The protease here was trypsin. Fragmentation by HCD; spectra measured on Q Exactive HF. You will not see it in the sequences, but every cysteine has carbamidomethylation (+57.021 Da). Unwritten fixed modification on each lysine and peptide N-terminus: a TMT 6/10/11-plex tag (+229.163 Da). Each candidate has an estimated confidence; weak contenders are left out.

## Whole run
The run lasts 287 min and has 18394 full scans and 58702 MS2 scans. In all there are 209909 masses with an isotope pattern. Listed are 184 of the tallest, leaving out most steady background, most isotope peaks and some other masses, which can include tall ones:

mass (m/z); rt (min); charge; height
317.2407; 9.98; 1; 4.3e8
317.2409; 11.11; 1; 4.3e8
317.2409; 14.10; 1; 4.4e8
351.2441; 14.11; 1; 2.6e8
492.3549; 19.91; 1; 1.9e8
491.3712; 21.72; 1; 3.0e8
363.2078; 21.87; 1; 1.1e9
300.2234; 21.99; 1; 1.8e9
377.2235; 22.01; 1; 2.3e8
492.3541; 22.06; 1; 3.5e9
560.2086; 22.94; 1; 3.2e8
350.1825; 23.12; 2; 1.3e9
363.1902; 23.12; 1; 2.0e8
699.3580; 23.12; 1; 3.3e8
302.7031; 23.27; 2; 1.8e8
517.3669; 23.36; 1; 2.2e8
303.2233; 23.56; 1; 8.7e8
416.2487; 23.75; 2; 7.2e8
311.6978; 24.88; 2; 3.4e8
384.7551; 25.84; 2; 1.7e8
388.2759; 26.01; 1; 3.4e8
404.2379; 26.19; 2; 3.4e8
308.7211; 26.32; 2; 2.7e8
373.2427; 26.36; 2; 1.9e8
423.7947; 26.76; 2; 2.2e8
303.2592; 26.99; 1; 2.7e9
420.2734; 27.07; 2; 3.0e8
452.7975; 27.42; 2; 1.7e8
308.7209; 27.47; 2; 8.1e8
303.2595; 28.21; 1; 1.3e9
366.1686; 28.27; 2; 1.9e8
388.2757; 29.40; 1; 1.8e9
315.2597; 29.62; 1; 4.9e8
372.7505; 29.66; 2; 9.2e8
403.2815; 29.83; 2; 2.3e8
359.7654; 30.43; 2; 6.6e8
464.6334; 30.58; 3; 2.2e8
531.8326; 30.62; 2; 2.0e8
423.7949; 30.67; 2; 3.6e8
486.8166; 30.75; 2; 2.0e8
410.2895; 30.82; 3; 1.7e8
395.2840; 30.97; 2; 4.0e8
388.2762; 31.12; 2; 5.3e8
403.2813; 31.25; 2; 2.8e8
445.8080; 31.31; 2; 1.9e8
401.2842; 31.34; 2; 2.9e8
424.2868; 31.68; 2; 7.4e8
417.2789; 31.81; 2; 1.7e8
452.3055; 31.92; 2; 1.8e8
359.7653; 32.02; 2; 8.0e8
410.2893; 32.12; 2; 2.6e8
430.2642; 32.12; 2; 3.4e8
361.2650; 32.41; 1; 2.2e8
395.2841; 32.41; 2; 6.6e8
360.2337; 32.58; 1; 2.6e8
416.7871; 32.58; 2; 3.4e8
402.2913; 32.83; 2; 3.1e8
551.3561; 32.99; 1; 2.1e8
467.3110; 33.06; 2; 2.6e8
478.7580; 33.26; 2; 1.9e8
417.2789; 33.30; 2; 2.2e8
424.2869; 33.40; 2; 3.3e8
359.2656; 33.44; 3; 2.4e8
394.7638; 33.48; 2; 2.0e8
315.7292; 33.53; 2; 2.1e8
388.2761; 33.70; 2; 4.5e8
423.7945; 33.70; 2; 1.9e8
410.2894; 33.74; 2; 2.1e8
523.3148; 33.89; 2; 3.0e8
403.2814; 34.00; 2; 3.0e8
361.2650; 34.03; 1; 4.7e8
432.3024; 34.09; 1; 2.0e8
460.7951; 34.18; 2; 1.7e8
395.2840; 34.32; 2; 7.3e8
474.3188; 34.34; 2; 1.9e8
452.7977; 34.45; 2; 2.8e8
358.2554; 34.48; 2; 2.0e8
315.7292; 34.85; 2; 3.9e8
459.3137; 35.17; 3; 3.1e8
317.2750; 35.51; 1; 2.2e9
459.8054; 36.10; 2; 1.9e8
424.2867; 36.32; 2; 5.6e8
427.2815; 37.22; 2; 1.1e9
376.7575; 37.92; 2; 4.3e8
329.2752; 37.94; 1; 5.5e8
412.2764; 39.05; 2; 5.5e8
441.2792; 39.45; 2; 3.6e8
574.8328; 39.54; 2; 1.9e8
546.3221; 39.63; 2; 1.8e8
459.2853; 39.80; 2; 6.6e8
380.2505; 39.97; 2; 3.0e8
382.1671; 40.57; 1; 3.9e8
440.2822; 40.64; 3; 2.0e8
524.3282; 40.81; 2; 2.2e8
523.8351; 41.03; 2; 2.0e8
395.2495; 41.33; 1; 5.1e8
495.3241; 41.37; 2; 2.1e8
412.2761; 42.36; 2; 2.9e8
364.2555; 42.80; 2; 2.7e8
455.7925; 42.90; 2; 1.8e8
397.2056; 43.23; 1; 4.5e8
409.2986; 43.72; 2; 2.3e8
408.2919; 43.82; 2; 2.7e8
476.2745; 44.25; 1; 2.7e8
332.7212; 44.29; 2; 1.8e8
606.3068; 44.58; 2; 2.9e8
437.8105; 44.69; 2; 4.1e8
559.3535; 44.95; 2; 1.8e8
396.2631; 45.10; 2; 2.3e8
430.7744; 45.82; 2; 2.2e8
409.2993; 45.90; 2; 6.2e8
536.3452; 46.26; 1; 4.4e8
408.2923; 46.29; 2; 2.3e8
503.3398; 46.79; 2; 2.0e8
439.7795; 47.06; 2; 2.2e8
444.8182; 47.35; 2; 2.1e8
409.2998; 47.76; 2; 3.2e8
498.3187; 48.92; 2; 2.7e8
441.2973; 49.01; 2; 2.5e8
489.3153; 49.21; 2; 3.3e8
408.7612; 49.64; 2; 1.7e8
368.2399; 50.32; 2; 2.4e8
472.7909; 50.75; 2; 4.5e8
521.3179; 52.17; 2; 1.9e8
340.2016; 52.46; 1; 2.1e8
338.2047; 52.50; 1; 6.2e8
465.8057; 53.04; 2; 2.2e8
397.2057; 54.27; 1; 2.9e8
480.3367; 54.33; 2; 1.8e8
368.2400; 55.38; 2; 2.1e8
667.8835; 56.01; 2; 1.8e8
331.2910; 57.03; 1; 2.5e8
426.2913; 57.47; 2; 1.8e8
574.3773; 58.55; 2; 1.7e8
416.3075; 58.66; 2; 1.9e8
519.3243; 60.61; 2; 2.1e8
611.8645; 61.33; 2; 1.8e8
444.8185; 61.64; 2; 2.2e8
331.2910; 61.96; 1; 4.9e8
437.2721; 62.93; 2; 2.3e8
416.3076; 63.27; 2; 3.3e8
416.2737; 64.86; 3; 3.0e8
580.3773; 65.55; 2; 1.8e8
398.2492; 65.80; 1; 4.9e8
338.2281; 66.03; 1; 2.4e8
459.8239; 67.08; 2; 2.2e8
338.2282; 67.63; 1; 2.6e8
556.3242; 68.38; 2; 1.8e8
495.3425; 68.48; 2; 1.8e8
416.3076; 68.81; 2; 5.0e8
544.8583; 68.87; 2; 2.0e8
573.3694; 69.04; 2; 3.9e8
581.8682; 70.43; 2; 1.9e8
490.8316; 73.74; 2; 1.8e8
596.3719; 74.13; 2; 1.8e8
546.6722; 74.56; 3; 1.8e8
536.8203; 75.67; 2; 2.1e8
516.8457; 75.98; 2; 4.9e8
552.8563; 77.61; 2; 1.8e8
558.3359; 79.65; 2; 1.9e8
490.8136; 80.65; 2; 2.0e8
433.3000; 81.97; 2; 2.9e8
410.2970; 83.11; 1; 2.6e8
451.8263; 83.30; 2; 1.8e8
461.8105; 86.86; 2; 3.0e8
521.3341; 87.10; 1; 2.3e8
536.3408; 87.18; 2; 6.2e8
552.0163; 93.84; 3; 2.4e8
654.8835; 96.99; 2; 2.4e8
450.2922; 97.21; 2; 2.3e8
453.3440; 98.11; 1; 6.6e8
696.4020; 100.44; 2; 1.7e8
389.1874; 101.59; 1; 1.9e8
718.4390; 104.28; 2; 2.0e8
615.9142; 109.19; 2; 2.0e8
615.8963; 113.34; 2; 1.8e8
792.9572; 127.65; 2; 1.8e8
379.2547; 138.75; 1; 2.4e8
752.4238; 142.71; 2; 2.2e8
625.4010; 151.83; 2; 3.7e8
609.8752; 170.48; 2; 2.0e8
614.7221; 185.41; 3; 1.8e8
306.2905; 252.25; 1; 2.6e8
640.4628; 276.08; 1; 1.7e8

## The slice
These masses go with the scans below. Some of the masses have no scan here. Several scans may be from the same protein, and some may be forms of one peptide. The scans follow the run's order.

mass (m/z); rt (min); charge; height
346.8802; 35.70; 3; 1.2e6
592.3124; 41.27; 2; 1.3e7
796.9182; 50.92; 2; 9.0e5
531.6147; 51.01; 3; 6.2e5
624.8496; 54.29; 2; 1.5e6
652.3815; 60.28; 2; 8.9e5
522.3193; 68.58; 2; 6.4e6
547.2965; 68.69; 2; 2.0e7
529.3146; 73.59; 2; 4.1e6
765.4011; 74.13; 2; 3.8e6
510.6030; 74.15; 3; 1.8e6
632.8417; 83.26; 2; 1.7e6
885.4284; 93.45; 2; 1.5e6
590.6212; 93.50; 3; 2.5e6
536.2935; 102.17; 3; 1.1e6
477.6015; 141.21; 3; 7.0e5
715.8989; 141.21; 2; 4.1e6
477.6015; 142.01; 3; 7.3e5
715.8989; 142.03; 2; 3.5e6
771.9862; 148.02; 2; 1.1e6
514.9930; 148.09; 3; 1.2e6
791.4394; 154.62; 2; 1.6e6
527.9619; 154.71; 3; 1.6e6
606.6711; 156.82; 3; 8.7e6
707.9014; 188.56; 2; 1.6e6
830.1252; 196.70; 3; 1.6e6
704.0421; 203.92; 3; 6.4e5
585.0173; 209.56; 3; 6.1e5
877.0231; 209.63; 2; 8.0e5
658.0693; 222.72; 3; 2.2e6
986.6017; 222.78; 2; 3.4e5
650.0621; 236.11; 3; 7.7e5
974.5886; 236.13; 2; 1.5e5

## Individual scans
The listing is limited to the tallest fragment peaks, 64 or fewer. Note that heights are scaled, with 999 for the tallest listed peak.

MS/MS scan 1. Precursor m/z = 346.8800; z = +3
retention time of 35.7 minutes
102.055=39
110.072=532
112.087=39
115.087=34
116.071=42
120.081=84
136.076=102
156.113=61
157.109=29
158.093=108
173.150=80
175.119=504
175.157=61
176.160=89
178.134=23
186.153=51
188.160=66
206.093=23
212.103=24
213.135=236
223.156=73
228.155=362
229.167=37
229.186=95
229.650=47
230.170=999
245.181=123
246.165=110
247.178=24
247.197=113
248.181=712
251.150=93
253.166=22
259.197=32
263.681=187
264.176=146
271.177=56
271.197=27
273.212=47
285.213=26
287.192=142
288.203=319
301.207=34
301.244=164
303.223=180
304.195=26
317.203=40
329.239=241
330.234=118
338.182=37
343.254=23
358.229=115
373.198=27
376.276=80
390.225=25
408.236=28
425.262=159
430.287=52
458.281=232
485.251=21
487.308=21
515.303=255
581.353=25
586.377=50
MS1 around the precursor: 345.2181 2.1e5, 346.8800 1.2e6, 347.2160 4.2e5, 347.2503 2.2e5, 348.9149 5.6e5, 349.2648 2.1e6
Putative IDs: {"VEGVHLR": 0.99}
Peak assignments:
102.055,immonium E
110.072,immonium H
112.087,immonium R-NH3
157.109,y1-H2O
158.093,y1-NH3
175.119,y1
213.135,y3^2
230.170,intact tag
271.177,y2-NH3
288.203,y2
301.244,a1
329.239,b1
408.236,y3-NH3
425.262,y3
430.287,a2
458.281,b2
487.308,a3
515.303,b3
581.353,y5

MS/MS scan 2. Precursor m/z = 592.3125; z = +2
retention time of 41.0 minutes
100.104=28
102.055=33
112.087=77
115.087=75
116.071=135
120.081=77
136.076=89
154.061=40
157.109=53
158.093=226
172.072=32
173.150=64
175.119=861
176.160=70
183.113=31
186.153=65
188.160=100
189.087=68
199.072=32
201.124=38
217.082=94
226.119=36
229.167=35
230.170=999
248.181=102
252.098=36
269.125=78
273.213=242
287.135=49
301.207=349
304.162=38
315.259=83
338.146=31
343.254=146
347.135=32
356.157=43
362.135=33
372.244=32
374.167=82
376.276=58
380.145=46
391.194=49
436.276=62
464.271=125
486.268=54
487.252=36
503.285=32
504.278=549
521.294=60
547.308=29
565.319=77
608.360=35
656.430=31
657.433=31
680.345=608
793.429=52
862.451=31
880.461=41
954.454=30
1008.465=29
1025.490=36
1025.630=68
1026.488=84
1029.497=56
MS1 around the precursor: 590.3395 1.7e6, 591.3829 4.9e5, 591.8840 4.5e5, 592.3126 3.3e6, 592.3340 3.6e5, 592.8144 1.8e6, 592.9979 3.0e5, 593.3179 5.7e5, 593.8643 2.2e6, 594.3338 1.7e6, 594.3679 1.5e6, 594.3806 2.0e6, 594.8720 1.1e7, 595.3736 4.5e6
Putative IDs: {"AYTDISER": 0.99}
Peak assignments:
102.055,immonium E
112.087,immonium R-NH3
136.076,immonium Y
157.109,y1-H2O
158.093,y1-NH3
175.119,y1
183.113,IS-H2O internal
189.087,TD-CO internal
199.072,TD-H2O internal
201.124,IS internal
217.082,TD internal
230.170,intact tag
273.213,a1
287.135,y2-NH3
301.207,b1
304.162,y2
362.135,YTD-H2O internal
374.167,y3-NH3
380.145,YTD internal
391.194,y3
436.276,a2
464.271,b2
486.268,y4-H2O
487.252,y4-NH3
504.278,y4
547.308,b3-H2O
565.319,b3
680.345,b4
793.429,b5
862.451,b6-H2O
880.461,b6

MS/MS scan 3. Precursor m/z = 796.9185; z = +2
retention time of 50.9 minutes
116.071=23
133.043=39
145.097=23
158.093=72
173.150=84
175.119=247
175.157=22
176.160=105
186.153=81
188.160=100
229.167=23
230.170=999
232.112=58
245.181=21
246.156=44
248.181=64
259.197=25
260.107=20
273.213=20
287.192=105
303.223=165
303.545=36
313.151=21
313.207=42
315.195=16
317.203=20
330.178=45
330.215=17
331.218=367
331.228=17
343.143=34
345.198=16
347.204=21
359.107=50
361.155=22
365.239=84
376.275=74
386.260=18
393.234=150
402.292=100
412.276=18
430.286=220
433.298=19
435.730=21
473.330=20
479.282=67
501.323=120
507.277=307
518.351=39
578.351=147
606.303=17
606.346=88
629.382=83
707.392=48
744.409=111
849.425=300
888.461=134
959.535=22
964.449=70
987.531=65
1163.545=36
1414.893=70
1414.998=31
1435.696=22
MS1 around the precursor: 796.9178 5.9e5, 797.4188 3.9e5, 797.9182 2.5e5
Putative IDs: {"TVAQDSGVCVTAR": 0.99}
Peak assignments:
133.043,immonium C(cam)
158.093,y1-NH3
175.119,y1
230.170,intact tag
232.112,VC-CO internal
246.156,y2
260.107,VC internal
303.223,a1
330.178,y3-NH3
331.218,b1
343.143,CVT-H2O internal
347.204,y3
361.155,CVT internal
402.292,a2
412.276,b2-H2O
430.286,b2
473.330,a3
501.323,b3
606.303,y5
629.382,b4
744.409,b5
849.425,y8
888.461,b7
959.535,a8
964.449,y9
987.531,b8
1163.545,y11

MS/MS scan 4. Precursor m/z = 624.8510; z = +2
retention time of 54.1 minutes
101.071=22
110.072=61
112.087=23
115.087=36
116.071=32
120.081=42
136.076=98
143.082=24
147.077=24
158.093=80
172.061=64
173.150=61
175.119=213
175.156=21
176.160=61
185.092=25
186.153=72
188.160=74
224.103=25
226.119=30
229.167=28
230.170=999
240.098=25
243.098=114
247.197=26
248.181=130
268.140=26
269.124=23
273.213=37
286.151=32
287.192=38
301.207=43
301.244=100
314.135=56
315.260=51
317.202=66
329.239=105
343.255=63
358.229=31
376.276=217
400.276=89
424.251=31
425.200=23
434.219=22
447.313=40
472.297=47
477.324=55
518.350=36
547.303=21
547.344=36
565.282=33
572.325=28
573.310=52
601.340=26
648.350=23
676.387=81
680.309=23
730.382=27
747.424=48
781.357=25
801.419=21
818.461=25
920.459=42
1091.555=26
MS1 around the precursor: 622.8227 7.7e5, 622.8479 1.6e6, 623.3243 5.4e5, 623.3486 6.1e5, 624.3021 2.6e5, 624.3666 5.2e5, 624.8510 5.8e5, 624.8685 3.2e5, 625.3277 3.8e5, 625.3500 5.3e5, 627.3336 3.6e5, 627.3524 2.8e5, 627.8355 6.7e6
Putative IDs: {"VAFEAAQQR": 0.90}
Peak assignments:
101.071,immonium Q
112.087,immonium R-NH3
120.081,immonium F
158.093,y1-NH3
175.119,y1
230.170,intact tag
286.151,y2-NH3
301.244,a1
329.239,b1
400.276,b2
547.344,b3
573.310,y5
676.387,b4
747.424,b5
818.461,b6
920.459,y8

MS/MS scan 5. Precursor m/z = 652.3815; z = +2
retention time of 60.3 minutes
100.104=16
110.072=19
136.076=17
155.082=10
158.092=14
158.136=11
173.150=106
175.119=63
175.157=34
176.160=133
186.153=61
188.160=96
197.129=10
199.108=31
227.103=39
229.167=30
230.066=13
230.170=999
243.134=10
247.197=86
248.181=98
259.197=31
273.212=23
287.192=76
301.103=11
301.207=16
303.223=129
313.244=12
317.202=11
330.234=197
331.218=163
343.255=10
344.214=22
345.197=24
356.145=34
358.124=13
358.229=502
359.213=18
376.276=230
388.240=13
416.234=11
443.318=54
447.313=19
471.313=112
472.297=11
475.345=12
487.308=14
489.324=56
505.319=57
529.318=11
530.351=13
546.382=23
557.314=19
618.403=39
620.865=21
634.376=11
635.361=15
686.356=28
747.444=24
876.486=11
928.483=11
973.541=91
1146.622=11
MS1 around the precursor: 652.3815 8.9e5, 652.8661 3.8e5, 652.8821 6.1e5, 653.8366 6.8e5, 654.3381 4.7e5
Putative IDs: {"TPEEIEK": 0.99}
Peak assignments:
230.170,intact tag
303.223,a1
331.218,b1
356.145,PEE internal
376.276,y1
487.308,y2-H2O
505.319,y2
529.318,a3
557.314,b3
618.403,y3
686.356,b4
747.444,y4
876.486,y5
928.483,b6
973.541,y6

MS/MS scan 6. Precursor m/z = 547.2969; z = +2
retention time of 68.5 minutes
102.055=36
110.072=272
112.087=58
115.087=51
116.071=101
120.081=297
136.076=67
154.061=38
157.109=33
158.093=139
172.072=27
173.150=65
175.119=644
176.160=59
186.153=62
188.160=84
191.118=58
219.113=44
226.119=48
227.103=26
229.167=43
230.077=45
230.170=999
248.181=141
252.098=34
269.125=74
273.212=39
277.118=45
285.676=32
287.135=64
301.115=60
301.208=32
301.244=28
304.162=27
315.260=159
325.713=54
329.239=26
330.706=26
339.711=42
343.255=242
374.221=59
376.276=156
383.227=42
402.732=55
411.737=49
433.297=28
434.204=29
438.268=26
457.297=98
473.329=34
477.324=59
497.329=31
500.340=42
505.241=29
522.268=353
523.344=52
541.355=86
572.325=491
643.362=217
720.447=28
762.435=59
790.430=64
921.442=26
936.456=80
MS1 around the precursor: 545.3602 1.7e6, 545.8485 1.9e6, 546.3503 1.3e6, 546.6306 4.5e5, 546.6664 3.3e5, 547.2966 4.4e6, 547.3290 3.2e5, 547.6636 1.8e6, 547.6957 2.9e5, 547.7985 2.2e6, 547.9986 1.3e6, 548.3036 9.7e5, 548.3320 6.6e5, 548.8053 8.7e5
Putative IDs: {"AAEAAFER": 0.65, "something unlisted": 0.35}
Protein: C2 NT-type domain-containing protein (EMIHUDRAFT_435085, R1EIP9), if the peptide is right
Peak assignments:
102.055,immonium E
112.087,immonium R-NH3
120.081,immonium F
157.109,y1-H2O
158.093,y1-NH3
175.119,y1
230.170,intact tag
273.212,a1
287.135,y2-NH3
301.208,b1
304.162,y2
434.204,y3-NH3
505.241,y4-NH3
522.268,y4
572.325,b4
643.362,b5
762.435,a6
790.430,b6

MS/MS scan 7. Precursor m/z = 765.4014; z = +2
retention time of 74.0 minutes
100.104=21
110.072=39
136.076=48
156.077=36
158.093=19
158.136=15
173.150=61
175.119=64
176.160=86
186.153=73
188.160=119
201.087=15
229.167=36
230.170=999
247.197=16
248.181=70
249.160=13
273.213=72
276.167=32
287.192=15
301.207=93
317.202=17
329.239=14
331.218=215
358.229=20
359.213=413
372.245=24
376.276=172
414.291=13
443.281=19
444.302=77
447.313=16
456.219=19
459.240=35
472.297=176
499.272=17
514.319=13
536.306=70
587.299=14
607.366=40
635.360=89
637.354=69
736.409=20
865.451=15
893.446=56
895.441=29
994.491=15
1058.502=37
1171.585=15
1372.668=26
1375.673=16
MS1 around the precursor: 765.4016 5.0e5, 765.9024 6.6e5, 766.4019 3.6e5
Putative IDs: {"ELYEETCK": 0.99}
Peak assignments:
136.076,immonium Y
230.170,intact tag
331.218,a1
359.213,b1
376.276,y1
444.302,a2
472.297,b2
536.306,y2
607.366,a3
635.360,b3
637.354,y3
865.451,a5
893.446,b5
895.441,y5
994.491,b6
1058.502,y6
1171.585,y7

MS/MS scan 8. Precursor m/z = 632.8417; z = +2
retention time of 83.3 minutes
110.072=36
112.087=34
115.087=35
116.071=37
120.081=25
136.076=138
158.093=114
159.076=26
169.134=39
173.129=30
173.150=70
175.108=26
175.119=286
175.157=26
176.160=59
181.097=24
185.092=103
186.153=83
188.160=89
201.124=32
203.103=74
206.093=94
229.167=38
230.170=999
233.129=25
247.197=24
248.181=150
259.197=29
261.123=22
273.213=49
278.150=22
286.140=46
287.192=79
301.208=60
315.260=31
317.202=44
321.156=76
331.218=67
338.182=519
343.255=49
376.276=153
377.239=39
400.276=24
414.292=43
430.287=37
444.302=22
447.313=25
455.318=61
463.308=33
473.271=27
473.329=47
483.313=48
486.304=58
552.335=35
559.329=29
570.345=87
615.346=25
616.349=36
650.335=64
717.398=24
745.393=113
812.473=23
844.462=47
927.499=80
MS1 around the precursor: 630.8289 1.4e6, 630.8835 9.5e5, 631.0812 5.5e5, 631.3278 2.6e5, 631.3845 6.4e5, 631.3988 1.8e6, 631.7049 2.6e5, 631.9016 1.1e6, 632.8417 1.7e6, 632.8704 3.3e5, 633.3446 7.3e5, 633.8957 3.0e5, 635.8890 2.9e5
Putative IDs: {"GPVSIEDYR": 0.99}
Peak assignments:
112.087,immonium R-NH3
136.076,immonium Y
158.093,y1-NH3
175.119,y1
230.170,intact tag
259.197,a1
287.192,b1
321.156,y2-NH3
338.182,y2
455.318,a3
483.313,b3
552.335,b4-H2O
570.345,b4
812.473,b6
927.499,b7

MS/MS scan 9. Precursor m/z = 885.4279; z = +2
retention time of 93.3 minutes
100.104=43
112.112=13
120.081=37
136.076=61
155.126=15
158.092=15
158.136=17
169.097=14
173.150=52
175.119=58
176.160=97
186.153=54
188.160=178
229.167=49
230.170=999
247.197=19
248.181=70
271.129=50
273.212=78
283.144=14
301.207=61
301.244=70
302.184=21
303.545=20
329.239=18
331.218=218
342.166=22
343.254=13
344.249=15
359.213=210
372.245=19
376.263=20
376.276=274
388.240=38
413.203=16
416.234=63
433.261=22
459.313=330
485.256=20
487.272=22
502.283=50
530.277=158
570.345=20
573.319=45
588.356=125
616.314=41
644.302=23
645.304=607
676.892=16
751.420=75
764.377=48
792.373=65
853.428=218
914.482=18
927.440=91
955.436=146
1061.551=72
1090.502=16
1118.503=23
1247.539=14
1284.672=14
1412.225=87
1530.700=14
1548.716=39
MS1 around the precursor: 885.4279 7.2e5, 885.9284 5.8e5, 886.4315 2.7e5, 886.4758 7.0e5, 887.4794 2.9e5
Putative IDs: {"EGNDFYYEM(+15.99)K": 0.99}
Peak assignments:
120.081,immonium F
136.076,immonium Y
230.170,intact tag
331.218,a1
359.213,b1
376.276,y1
388.240,a2
416.234,b2
459.313,y2-CH4SO
502.283,a3
530.277,b3
588.356,y3-CH4SO
645.304,b4
751.420,y4-CH4SO
764.377,a5
792.373,b5
853.428,parent-CH4SO^2
914.482,y5-CH4SO
927.440,a6
955.436,b6
1061.551,y6-CH4SO
1090.502,a7
1118.503,b7
1247.539,b8

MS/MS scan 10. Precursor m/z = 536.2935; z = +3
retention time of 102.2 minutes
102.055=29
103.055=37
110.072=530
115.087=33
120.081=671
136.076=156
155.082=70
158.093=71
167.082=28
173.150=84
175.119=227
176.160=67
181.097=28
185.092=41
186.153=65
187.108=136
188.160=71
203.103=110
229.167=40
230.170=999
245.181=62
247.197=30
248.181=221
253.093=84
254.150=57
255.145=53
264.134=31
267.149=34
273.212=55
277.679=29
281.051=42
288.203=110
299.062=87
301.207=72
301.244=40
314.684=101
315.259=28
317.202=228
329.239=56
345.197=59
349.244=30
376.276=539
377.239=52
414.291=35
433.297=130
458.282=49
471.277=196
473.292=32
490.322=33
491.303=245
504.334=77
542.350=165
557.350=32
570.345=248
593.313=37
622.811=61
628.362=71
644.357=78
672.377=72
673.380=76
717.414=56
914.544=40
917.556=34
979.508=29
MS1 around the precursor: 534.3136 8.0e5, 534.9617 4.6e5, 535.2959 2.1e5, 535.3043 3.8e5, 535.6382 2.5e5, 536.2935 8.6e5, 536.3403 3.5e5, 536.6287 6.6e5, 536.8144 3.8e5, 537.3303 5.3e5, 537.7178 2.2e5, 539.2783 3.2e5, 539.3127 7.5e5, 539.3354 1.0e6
Putative IDs: {"SPGVFFDHDK": 0.99}
Peak assignments:
110.072,immonium H
120.081,immonium F
230.170,intact tag
254.150,PGV internal
314.684,y3^2
317.202,b1
376.276,y1
471.277,b3
473.292,y2-H2O
491.303,y2
542.350,a4
570.345,b4
628.362,y3
717.414,b5
979.508,b7

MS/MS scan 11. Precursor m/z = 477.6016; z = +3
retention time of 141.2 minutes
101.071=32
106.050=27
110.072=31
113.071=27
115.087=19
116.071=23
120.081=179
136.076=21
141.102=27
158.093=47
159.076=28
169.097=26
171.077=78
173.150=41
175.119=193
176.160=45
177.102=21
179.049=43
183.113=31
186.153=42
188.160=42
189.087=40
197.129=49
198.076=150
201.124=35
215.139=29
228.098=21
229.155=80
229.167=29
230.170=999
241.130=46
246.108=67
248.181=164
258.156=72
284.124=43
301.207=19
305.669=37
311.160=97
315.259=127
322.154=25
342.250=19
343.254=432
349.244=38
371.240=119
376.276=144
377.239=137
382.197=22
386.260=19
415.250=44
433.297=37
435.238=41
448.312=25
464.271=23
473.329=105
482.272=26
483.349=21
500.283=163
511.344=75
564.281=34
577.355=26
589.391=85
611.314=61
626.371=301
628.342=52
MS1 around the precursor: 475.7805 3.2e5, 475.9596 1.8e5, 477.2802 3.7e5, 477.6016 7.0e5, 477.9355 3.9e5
Putative IDs: {"LPADLQEIM(+15.99)R": 0.99}
Peak assignments:
101.071,immonium Q
158.093,y1-NH3
175.119,y1
230.170,intact tag
258.156,y2-CH4SO
284.124,PAD internal
315.259,a1
322.154,y2
343.254,b1
371.240,y3-CH4SO
435.238,y3
483.349,a3
500.283,y4-CH4SO
511.344,b3
564.281,y4
626.371,b4
628.342,y5-CH4SO

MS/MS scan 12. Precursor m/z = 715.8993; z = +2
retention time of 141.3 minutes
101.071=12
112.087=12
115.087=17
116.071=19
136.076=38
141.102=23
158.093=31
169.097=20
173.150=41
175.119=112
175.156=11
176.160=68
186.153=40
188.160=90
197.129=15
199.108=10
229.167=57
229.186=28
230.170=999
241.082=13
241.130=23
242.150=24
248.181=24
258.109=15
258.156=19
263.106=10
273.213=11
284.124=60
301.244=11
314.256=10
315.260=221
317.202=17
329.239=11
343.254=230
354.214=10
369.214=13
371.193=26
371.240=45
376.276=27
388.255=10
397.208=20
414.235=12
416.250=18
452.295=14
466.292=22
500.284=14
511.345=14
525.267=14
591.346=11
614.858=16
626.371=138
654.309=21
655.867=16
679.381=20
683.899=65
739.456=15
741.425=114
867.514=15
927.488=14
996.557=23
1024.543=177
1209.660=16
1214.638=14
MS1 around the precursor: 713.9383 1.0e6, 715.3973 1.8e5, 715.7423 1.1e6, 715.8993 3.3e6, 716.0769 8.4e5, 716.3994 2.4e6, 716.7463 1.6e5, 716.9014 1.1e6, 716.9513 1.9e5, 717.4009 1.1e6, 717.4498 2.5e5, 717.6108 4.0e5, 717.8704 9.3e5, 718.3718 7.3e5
Same neutral mass as scan 11, at another charge and at about the same time. Recurring here: scan 11's b1, b3, b4 and y1.
Putative IDs: {"LPADLQEIM(+15.99)R": 0.99}
Peak assignments:
101.071,immonium Q
112.087,immonium R-NH3
158.093,y1-NH3
175.119,y1
230.170,intact tag
258.156,y2-CH4SO
284.124,PAD internal
315.260,a1
343.254,b1
371.193,LQE internal
371.240,y3-CH4SO
397.208,PADL internal
500.284,y4-CH4SO
511.345,b3
525.267,PADLQ internal
626.371,b4
654.309,PADLQE internal
683.899,parent-CH4SO^2
739.456,b5
741.425,y6-CH4SO
867.514,b6
927.488,y8-CH4SO
996.557,b7
1024.543,y9-CH4SO

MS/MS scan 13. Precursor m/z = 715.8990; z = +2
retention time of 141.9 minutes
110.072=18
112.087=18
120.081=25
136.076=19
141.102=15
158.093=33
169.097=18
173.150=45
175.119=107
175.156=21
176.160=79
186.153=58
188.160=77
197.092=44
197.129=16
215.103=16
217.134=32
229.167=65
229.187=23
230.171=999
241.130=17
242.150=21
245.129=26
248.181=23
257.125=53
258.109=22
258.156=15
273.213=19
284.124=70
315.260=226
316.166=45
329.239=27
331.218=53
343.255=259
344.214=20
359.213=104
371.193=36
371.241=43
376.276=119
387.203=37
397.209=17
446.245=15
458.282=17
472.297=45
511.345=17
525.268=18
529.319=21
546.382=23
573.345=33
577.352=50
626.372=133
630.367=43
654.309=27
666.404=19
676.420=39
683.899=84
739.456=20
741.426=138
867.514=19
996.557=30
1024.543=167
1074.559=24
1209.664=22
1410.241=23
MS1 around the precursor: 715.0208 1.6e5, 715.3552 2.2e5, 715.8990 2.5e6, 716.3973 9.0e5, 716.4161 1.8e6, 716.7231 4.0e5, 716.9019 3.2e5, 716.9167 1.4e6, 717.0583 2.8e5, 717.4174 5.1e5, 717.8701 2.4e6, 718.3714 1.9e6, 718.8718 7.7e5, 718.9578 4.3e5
The same neutral mass as scan 11, at another charge. Recurring here: that scan's b1, b3, b4 and y1.
Putative IDs: {"LPADLQEIM(+15.99)R": 0.99}
Peak assignments:
112.087,immonium R-NH3
158.093,y1-NH3
175.119,y1
230.171,intact tag
258.156,y2-CH4SO
284.124,PAD internal
315.260,a1
343.255,b1
371.193,LQE internal
371.241,y3-CH4SO
397.209,PADL internal
511.345,b3
525.268,PADLQ internal
626.372,b4
654.309,PADLQE internal
683.899,parent-CH4SO^2
739.456,b5
741.426,y6-CH4SO
867.514,b6
996.557,b7
1024.543,y9-CH4SO

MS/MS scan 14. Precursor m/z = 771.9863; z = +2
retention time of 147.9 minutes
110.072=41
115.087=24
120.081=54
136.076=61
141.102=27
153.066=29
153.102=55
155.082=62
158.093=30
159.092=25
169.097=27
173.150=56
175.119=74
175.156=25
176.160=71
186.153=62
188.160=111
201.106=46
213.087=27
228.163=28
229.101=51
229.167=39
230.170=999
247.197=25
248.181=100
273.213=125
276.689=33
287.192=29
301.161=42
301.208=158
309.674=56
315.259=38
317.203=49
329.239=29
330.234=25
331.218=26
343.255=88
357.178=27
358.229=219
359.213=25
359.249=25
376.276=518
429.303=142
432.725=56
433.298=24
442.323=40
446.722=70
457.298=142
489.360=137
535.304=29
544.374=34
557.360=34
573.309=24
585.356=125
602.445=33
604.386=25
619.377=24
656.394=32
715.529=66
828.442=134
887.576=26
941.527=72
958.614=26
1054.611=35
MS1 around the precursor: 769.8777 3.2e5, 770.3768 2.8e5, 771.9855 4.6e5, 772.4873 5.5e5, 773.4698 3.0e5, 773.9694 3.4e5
Putative IDs: {"AGVQAGDLIIK": 0.99}
Peak assignments:
230.170,intact tag
273.213,a1
301.208,b1
330.234,a2
357.178,AGDL internal
358.229,b2
359.249,y1-NH3
376.276,y1
429.303,a3
457.298,b3
489.360,y2
557.360,a4
585.356,b4
602.445,y3
656.394,b5
715.529,y4
828.442,b7
887.576,y6
941.527,b8
958.614,y7
1054.611,b9

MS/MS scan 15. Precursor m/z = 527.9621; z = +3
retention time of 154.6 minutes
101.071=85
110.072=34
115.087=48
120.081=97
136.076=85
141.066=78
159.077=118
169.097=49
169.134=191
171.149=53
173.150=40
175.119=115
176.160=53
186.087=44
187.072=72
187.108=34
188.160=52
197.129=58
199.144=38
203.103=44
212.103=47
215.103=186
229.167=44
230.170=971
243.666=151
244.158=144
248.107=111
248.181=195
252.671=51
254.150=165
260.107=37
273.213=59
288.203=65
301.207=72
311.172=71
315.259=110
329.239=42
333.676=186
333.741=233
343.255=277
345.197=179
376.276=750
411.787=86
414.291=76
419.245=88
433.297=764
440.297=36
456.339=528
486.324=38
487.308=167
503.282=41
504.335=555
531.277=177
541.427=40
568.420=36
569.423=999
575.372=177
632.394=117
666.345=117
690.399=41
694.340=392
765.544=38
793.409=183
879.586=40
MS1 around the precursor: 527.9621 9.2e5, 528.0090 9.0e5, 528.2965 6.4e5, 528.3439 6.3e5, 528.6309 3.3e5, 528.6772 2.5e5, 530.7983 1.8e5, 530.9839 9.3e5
Putative IDs: {"DWYVVDAAGK": 0.99}
Peak assignments:
136.076,immonium Y
230.170,intact tag
244.158,y3-NH3^2
252.671,y3^2
345.197,b1
376.276,y1
433.297,y2
486.324,y3-H2O
487.308,y3-NH3
503.282,a2
504.335,y3
531.277,b2
575.372,y4
666.345,a3
690.399,y5
694.340,b3
793.409,b4
Apparently also in the isolation window: ILIPVGGAGAQK, 3+, precursor 528.01. Ions: b2 456.339, b3 569.423, y4 632.394, b5 765.544, b7 879.586

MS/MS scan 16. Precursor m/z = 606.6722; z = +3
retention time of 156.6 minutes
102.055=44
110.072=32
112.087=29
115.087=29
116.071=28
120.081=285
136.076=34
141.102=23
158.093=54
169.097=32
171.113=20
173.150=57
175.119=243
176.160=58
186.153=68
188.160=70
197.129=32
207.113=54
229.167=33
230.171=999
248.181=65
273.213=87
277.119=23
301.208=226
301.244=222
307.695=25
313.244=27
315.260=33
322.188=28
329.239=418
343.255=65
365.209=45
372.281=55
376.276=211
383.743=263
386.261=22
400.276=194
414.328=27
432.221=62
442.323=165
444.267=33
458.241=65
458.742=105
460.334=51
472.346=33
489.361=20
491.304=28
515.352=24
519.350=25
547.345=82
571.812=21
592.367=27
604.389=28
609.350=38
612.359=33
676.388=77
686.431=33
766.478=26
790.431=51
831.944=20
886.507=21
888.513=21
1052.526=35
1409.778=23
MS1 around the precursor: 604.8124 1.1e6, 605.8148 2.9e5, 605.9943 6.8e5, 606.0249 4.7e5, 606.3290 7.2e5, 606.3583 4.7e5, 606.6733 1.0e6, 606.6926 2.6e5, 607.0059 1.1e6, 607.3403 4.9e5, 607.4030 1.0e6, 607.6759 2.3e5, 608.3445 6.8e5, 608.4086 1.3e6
Putative IDs: {"AVFENFDSFKR": 0.99}
Peak assignments:
102.055,immonium E
112.087,immonium R-NH3
120.081,immonium F
158.093,y1-NH3
175.119,y1
230.171,intact tag
273.213,a1
301.208,b1
372.281,a2
383.743,y4^2
400.276,b2
515.352,y2-NH3
519.350,a3
547.345,b3
571.812,y7^2
592.367,SFK internal
676.388,b4
766.478,y4
790.431,b5
1052.526,b7

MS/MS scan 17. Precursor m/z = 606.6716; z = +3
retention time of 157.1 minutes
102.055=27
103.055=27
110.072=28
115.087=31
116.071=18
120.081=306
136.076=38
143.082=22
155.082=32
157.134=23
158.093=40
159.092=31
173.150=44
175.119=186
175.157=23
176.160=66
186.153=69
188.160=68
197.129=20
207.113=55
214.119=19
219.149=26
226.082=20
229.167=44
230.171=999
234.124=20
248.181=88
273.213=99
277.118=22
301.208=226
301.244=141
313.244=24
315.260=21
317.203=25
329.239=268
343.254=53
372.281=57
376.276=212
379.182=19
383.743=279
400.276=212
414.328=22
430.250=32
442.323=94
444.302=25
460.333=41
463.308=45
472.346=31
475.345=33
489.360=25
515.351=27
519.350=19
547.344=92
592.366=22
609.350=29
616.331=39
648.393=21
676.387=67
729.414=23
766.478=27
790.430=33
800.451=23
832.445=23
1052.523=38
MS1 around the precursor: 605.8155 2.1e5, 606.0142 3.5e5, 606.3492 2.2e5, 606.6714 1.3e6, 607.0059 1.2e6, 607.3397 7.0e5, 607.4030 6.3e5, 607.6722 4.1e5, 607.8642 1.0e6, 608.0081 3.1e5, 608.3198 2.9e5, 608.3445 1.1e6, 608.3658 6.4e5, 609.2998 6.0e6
Same precursor as scan 16. Shared peaks include scan 16's b2, b3, b4, b5, b7, y1, y4 and y4^2.
Putative IDs: {"AVFENFDSFKR": 0.99}
Peak assignments:
102.055,immonium E
120.081,immonium F
158.093,y1-NH3
175.119,y1
230.171,intact tag
273.213,a1
301.208,b1
372.281,a2
383.743,y4^2
400.276,b2
515.351,y2-NH3
519.350,a3
547.344,b3
592.366,SFK internal
648.393,a4
676.387,b4
766.478,y4
790.430,b5
1052.523,b7

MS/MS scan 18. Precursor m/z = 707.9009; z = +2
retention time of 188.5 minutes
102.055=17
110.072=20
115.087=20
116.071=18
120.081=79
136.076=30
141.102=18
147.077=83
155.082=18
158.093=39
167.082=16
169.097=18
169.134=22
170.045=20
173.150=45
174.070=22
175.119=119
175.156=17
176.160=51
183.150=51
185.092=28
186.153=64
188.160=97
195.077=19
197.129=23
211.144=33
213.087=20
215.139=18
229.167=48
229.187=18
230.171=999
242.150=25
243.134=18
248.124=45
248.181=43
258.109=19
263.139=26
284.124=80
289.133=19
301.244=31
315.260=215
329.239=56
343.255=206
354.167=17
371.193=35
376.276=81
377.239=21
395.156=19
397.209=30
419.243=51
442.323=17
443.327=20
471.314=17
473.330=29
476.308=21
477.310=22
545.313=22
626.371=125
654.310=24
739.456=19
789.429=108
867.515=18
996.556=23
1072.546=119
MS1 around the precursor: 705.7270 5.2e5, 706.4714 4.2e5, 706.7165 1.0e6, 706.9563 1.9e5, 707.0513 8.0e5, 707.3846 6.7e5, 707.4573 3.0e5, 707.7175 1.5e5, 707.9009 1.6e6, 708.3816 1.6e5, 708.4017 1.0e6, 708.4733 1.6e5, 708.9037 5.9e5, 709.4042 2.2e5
Compared with scan 11, this peptide measures about 16.00 Da lighter. The peaks in common include that scan's b1, b4 and y1. Moved by the same mass: scan 11's y3 to 419.243.
Putative IDs: {"LPADLQEIMR": 0.99}
Peak assignments:
102.055,immonium E
158.093,y1-NH3
175.119,y1
230.171,intact tag
284.124,PAD internal
289.133,y2-NH3
315.260,a1
343.255,b1
371.193,LQE internal
397.209,PADL internal
419.243,y3
626.371,b4
654.310,PADLQE internal
739.456,b5
789.429,y6
867.515,b6
996.556,b7
1072.546,y9

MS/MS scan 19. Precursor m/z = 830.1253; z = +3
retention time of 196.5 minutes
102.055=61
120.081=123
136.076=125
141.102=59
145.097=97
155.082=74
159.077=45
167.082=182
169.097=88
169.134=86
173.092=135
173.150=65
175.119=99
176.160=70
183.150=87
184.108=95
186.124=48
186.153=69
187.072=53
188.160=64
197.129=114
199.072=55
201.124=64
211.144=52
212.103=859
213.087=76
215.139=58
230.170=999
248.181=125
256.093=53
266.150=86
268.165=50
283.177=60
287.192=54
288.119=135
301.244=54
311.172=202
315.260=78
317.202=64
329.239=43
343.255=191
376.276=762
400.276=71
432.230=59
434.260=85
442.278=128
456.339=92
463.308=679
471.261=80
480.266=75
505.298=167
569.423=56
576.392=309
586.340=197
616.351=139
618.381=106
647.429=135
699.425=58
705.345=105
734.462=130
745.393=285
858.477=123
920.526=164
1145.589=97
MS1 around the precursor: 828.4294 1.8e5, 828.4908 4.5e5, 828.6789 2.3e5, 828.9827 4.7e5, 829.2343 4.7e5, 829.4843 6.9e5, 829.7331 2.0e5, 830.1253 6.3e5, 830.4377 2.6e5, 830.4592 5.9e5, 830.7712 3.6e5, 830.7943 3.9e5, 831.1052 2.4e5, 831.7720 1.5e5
Putative IDs: {"LGSEEITADIPNVGESALSK": 0.99}
Peak assignments:
102.055,immonium E
230.170,intact tag
288.119,TAD internal
311.172,PNV internal
315.260,a1
343.255,b1
376.276,y1
400.276,b2
463.308,y2
576.392,y3
616.351,b4
647.429,y4
734.462,y5
745.393,b5
858.477,b6
920.526,y7
1145.589,b9

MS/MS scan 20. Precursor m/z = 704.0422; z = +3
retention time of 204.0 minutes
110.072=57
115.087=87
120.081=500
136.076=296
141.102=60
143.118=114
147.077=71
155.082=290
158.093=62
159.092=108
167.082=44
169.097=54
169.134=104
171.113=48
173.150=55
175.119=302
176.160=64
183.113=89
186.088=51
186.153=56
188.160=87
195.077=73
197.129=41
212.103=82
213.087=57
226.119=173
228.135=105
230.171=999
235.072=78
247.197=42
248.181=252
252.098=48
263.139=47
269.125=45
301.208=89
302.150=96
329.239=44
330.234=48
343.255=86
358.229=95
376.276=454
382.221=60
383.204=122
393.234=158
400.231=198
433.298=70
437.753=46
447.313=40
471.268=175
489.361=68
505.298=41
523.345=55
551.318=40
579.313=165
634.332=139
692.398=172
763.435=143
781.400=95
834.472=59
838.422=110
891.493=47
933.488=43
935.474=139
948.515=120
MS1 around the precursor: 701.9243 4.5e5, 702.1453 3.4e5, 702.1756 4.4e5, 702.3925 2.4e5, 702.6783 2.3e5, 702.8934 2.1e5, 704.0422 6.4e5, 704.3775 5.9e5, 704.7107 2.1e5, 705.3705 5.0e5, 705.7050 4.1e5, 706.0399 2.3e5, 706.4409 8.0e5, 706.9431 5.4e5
Putative IDs: {"YWLAAGGLNPGFYAPQR": 0.99}
Peak assignments:
120.081,immonium F
136.076,immonium Y
141.102,AP-CO internal
143.118,GL-CO internal
155.082,PG internal
158.093,y1-NH3
159.092,immonium W
169.097,AP internal
171.113,GL internal
175.119,y1
186.088,AGG internal
212.103,NP internal
226.119,PQ internal
228.135,LN internal
230.171,intact tag
269.125,NPG internal
302.150,PGF internal
382.221,y3-H2O
383.204,y3-NH3
393.234,b1
400.231,y3
471.268,y4
551.318,a2
579.313,b2
634.332,y5
692.398,b3
763.435,b4
781.400,y6
834.472,b5
838.422,y7
891.493,b6
935.474,y8
948.515,b7

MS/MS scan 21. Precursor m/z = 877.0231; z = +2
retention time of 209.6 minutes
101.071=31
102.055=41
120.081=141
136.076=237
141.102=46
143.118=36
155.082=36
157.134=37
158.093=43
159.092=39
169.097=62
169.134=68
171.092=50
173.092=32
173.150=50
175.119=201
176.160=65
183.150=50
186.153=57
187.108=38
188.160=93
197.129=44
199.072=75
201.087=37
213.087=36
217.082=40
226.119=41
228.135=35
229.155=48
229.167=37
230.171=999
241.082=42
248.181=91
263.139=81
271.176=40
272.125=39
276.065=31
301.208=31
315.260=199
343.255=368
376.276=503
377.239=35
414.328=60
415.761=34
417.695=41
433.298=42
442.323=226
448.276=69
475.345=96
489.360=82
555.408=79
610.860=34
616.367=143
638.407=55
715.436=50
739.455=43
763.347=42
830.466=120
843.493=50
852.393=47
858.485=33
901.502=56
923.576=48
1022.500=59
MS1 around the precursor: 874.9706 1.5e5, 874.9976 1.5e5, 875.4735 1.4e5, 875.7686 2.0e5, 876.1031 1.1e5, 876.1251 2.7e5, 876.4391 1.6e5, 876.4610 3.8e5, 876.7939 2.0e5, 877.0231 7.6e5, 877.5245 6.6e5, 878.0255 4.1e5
Putative IDs: {"LVLCDALTYVK": 0.99}
Peak assignments:
136.076,immonium Y
230.171,intact tag
315.260,a1
343.255,b1
376.276,y1
414.328,a2
442.323,b2
475.345,y2
555.408,b3
638.407,y3
715.436,b4
739.455,y4
830.466,b5
901.502,b6
923.576,y6

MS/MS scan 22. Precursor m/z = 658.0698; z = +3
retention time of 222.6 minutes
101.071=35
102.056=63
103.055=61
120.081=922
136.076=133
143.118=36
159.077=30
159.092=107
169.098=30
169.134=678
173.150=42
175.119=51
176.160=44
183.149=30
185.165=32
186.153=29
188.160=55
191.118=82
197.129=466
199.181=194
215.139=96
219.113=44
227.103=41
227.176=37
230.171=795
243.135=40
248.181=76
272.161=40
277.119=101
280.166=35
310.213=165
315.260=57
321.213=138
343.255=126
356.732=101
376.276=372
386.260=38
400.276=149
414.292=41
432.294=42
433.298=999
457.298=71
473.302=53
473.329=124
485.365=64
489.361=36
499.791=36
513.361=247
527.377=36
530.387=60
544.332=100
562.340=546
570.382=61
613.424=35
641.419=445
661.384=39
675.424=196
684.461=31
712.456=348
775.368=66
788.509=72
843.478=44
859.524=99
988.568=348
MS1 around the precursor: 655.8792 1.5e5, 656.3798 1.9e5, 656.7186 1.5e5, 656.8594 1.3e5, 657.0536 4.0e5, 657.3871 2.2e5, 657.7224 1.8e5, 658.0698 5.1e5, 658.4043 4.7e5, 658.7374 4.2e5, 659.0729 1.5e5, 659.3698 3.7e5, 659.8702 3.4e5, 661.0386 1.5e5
Putative IDs: {"LGIQAFEPVLIEGK": 0.99}
Peak assignments:
101.071,immonium Q
102.056,immonium E
120.081,immonium F
169.134,PV-CO internal
191.118,AF-CO internal
197.129,PV internal
199.181,LI-CO internal
215.139,IE-CO internal
219.113,AF internal
227.103,EP internal
227.176,LI internal
230.171,intact tag
243.135,IE internal
277.119,FE internal
310.213,PVL internal
315.260,a1
343.255,b1
376.276,y1
400.276,b2
433.298,y2
485.365,a3
513.361,b3
544.332,y3-H2O
562.340,y3
613.424,a4
641.419,b4
675.424,y4
684.461,a5
712.456,b5
788.509,y5
859.524,b6
988.568,b7

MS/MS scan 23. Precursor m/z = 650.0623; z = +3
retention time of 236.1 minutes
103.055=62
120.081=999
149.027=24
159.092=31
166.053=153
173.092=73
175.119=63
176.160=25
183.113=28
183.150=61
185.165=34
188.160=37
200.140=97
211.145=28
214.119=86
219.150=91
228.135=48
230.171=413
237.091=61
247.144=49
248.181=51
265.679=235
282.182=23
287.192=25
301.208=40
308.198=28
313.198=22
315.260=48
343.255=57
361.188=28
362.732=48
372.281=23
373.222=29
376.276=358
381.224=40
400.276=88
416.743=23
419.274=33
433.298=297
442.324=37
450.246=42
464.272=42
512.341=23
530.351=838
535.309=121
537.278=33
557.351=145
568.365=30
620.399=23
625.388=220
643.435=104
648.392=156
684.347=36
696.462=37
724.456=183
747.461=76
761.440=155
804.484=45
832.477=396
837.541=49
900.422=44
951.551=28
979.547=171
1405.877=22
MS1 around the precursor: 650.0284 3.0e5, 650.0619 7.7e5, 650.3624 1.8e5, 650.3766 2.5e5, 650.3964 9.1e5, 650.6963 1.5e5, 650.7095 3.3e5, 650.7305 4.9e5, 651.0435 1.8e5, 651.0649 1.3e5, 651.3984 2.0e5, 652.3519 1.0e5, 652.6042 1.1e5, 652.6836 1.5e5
Putative IDs: {"IVDFGAFVNILPGK": 0.99}
Peak assignments:
120.081,immonium F
183.150,LP-CO internal
200.140,NI-CO internal
211.145,LP internal
214.119,VN internal
219.150,FV-CO internal
228.135,NI internal
230.171,intact tag
247.144,FV internal
265.679,y3^2
315.260,a1
343.255,b1
361.188,FVN internal
376.276,y1
433.298,y2
442.324,b2
512.341,y3-H2O
530.351,y3
557.351,b3
643.435,y4
761.440,b5
804.484,a6
832.477,b6
951.551,a7
979.547,b7

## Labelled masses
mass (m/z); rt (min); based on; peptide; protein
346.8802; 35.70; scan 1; VEGVHLR; -
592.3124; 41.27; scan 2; AYTDISER; -
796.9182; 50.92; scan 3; TVAQDSGVCVTAR; -
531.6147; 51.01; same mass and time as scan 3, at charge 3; TVAQDSGVCVTAR; -
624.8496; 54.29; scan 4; VAFEAAQQR; -
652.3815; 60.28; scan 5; TPEEIEK; -
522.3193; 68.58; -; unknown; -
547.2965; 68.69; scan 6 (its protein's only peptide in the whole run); AAEAAFER (uncertain); C2 NT-type domain-containing protein (R1EIP9), if the peptide is right (rests on one peptide)
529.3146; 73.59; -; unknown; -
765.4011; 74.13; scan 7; ELYEETCK; -
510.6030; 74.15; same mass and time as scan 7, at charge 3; ELYEETCK; -
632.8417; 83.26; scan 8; GPVSIEDYR; -
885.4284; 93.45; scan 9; EGNDFYYEM(+15.99)K; -
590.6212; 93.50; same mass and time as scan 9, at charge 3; EGNDFYYEM(+15.99)K; -
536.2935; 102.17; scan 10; SPGVFFDHDK; -
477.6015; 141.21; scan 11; LPADLQEIM(+15.99)R; -
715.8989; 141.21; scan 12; LPADLQEIM(+15.99)R; -
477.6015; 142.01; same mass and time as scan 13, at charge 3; LPADLQEIM(+15.99)R; -
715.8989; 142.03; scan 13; LPADLQEIM(+15.99)R; -
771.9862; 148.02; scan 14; AGVQAGDLIIK; -
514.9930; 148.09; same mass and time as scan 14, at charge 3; AGVQAGDLIIK; -
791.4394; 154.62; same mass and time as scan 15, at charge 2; DWYVVDAAGK; -
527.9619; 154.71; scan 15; DWYVVDAAGK; -
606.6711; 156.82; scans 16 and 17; AVFENFDSFKR; -
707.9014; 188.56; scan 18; LPADLQEIMR; -
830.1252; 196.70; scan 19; LGSEEITADIPNVGESALSK; -
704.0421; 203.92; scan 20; YWLAAGGLNPGFYAPQR; -
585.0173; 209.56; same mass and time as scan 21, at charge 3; LVLCDALTYVK; -
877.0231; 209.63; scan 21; LVLCDALTYVK; -
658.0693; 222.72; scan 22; LGIQAFEPVLIEGK; -
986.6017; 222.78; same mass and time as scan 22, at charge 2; LGIQAFEPVLIEGK; -
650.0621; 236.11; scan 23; IVDFGAFVNILPGK; -
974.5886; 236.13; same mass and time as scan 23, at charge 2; IVDFGAFVNILPGK; -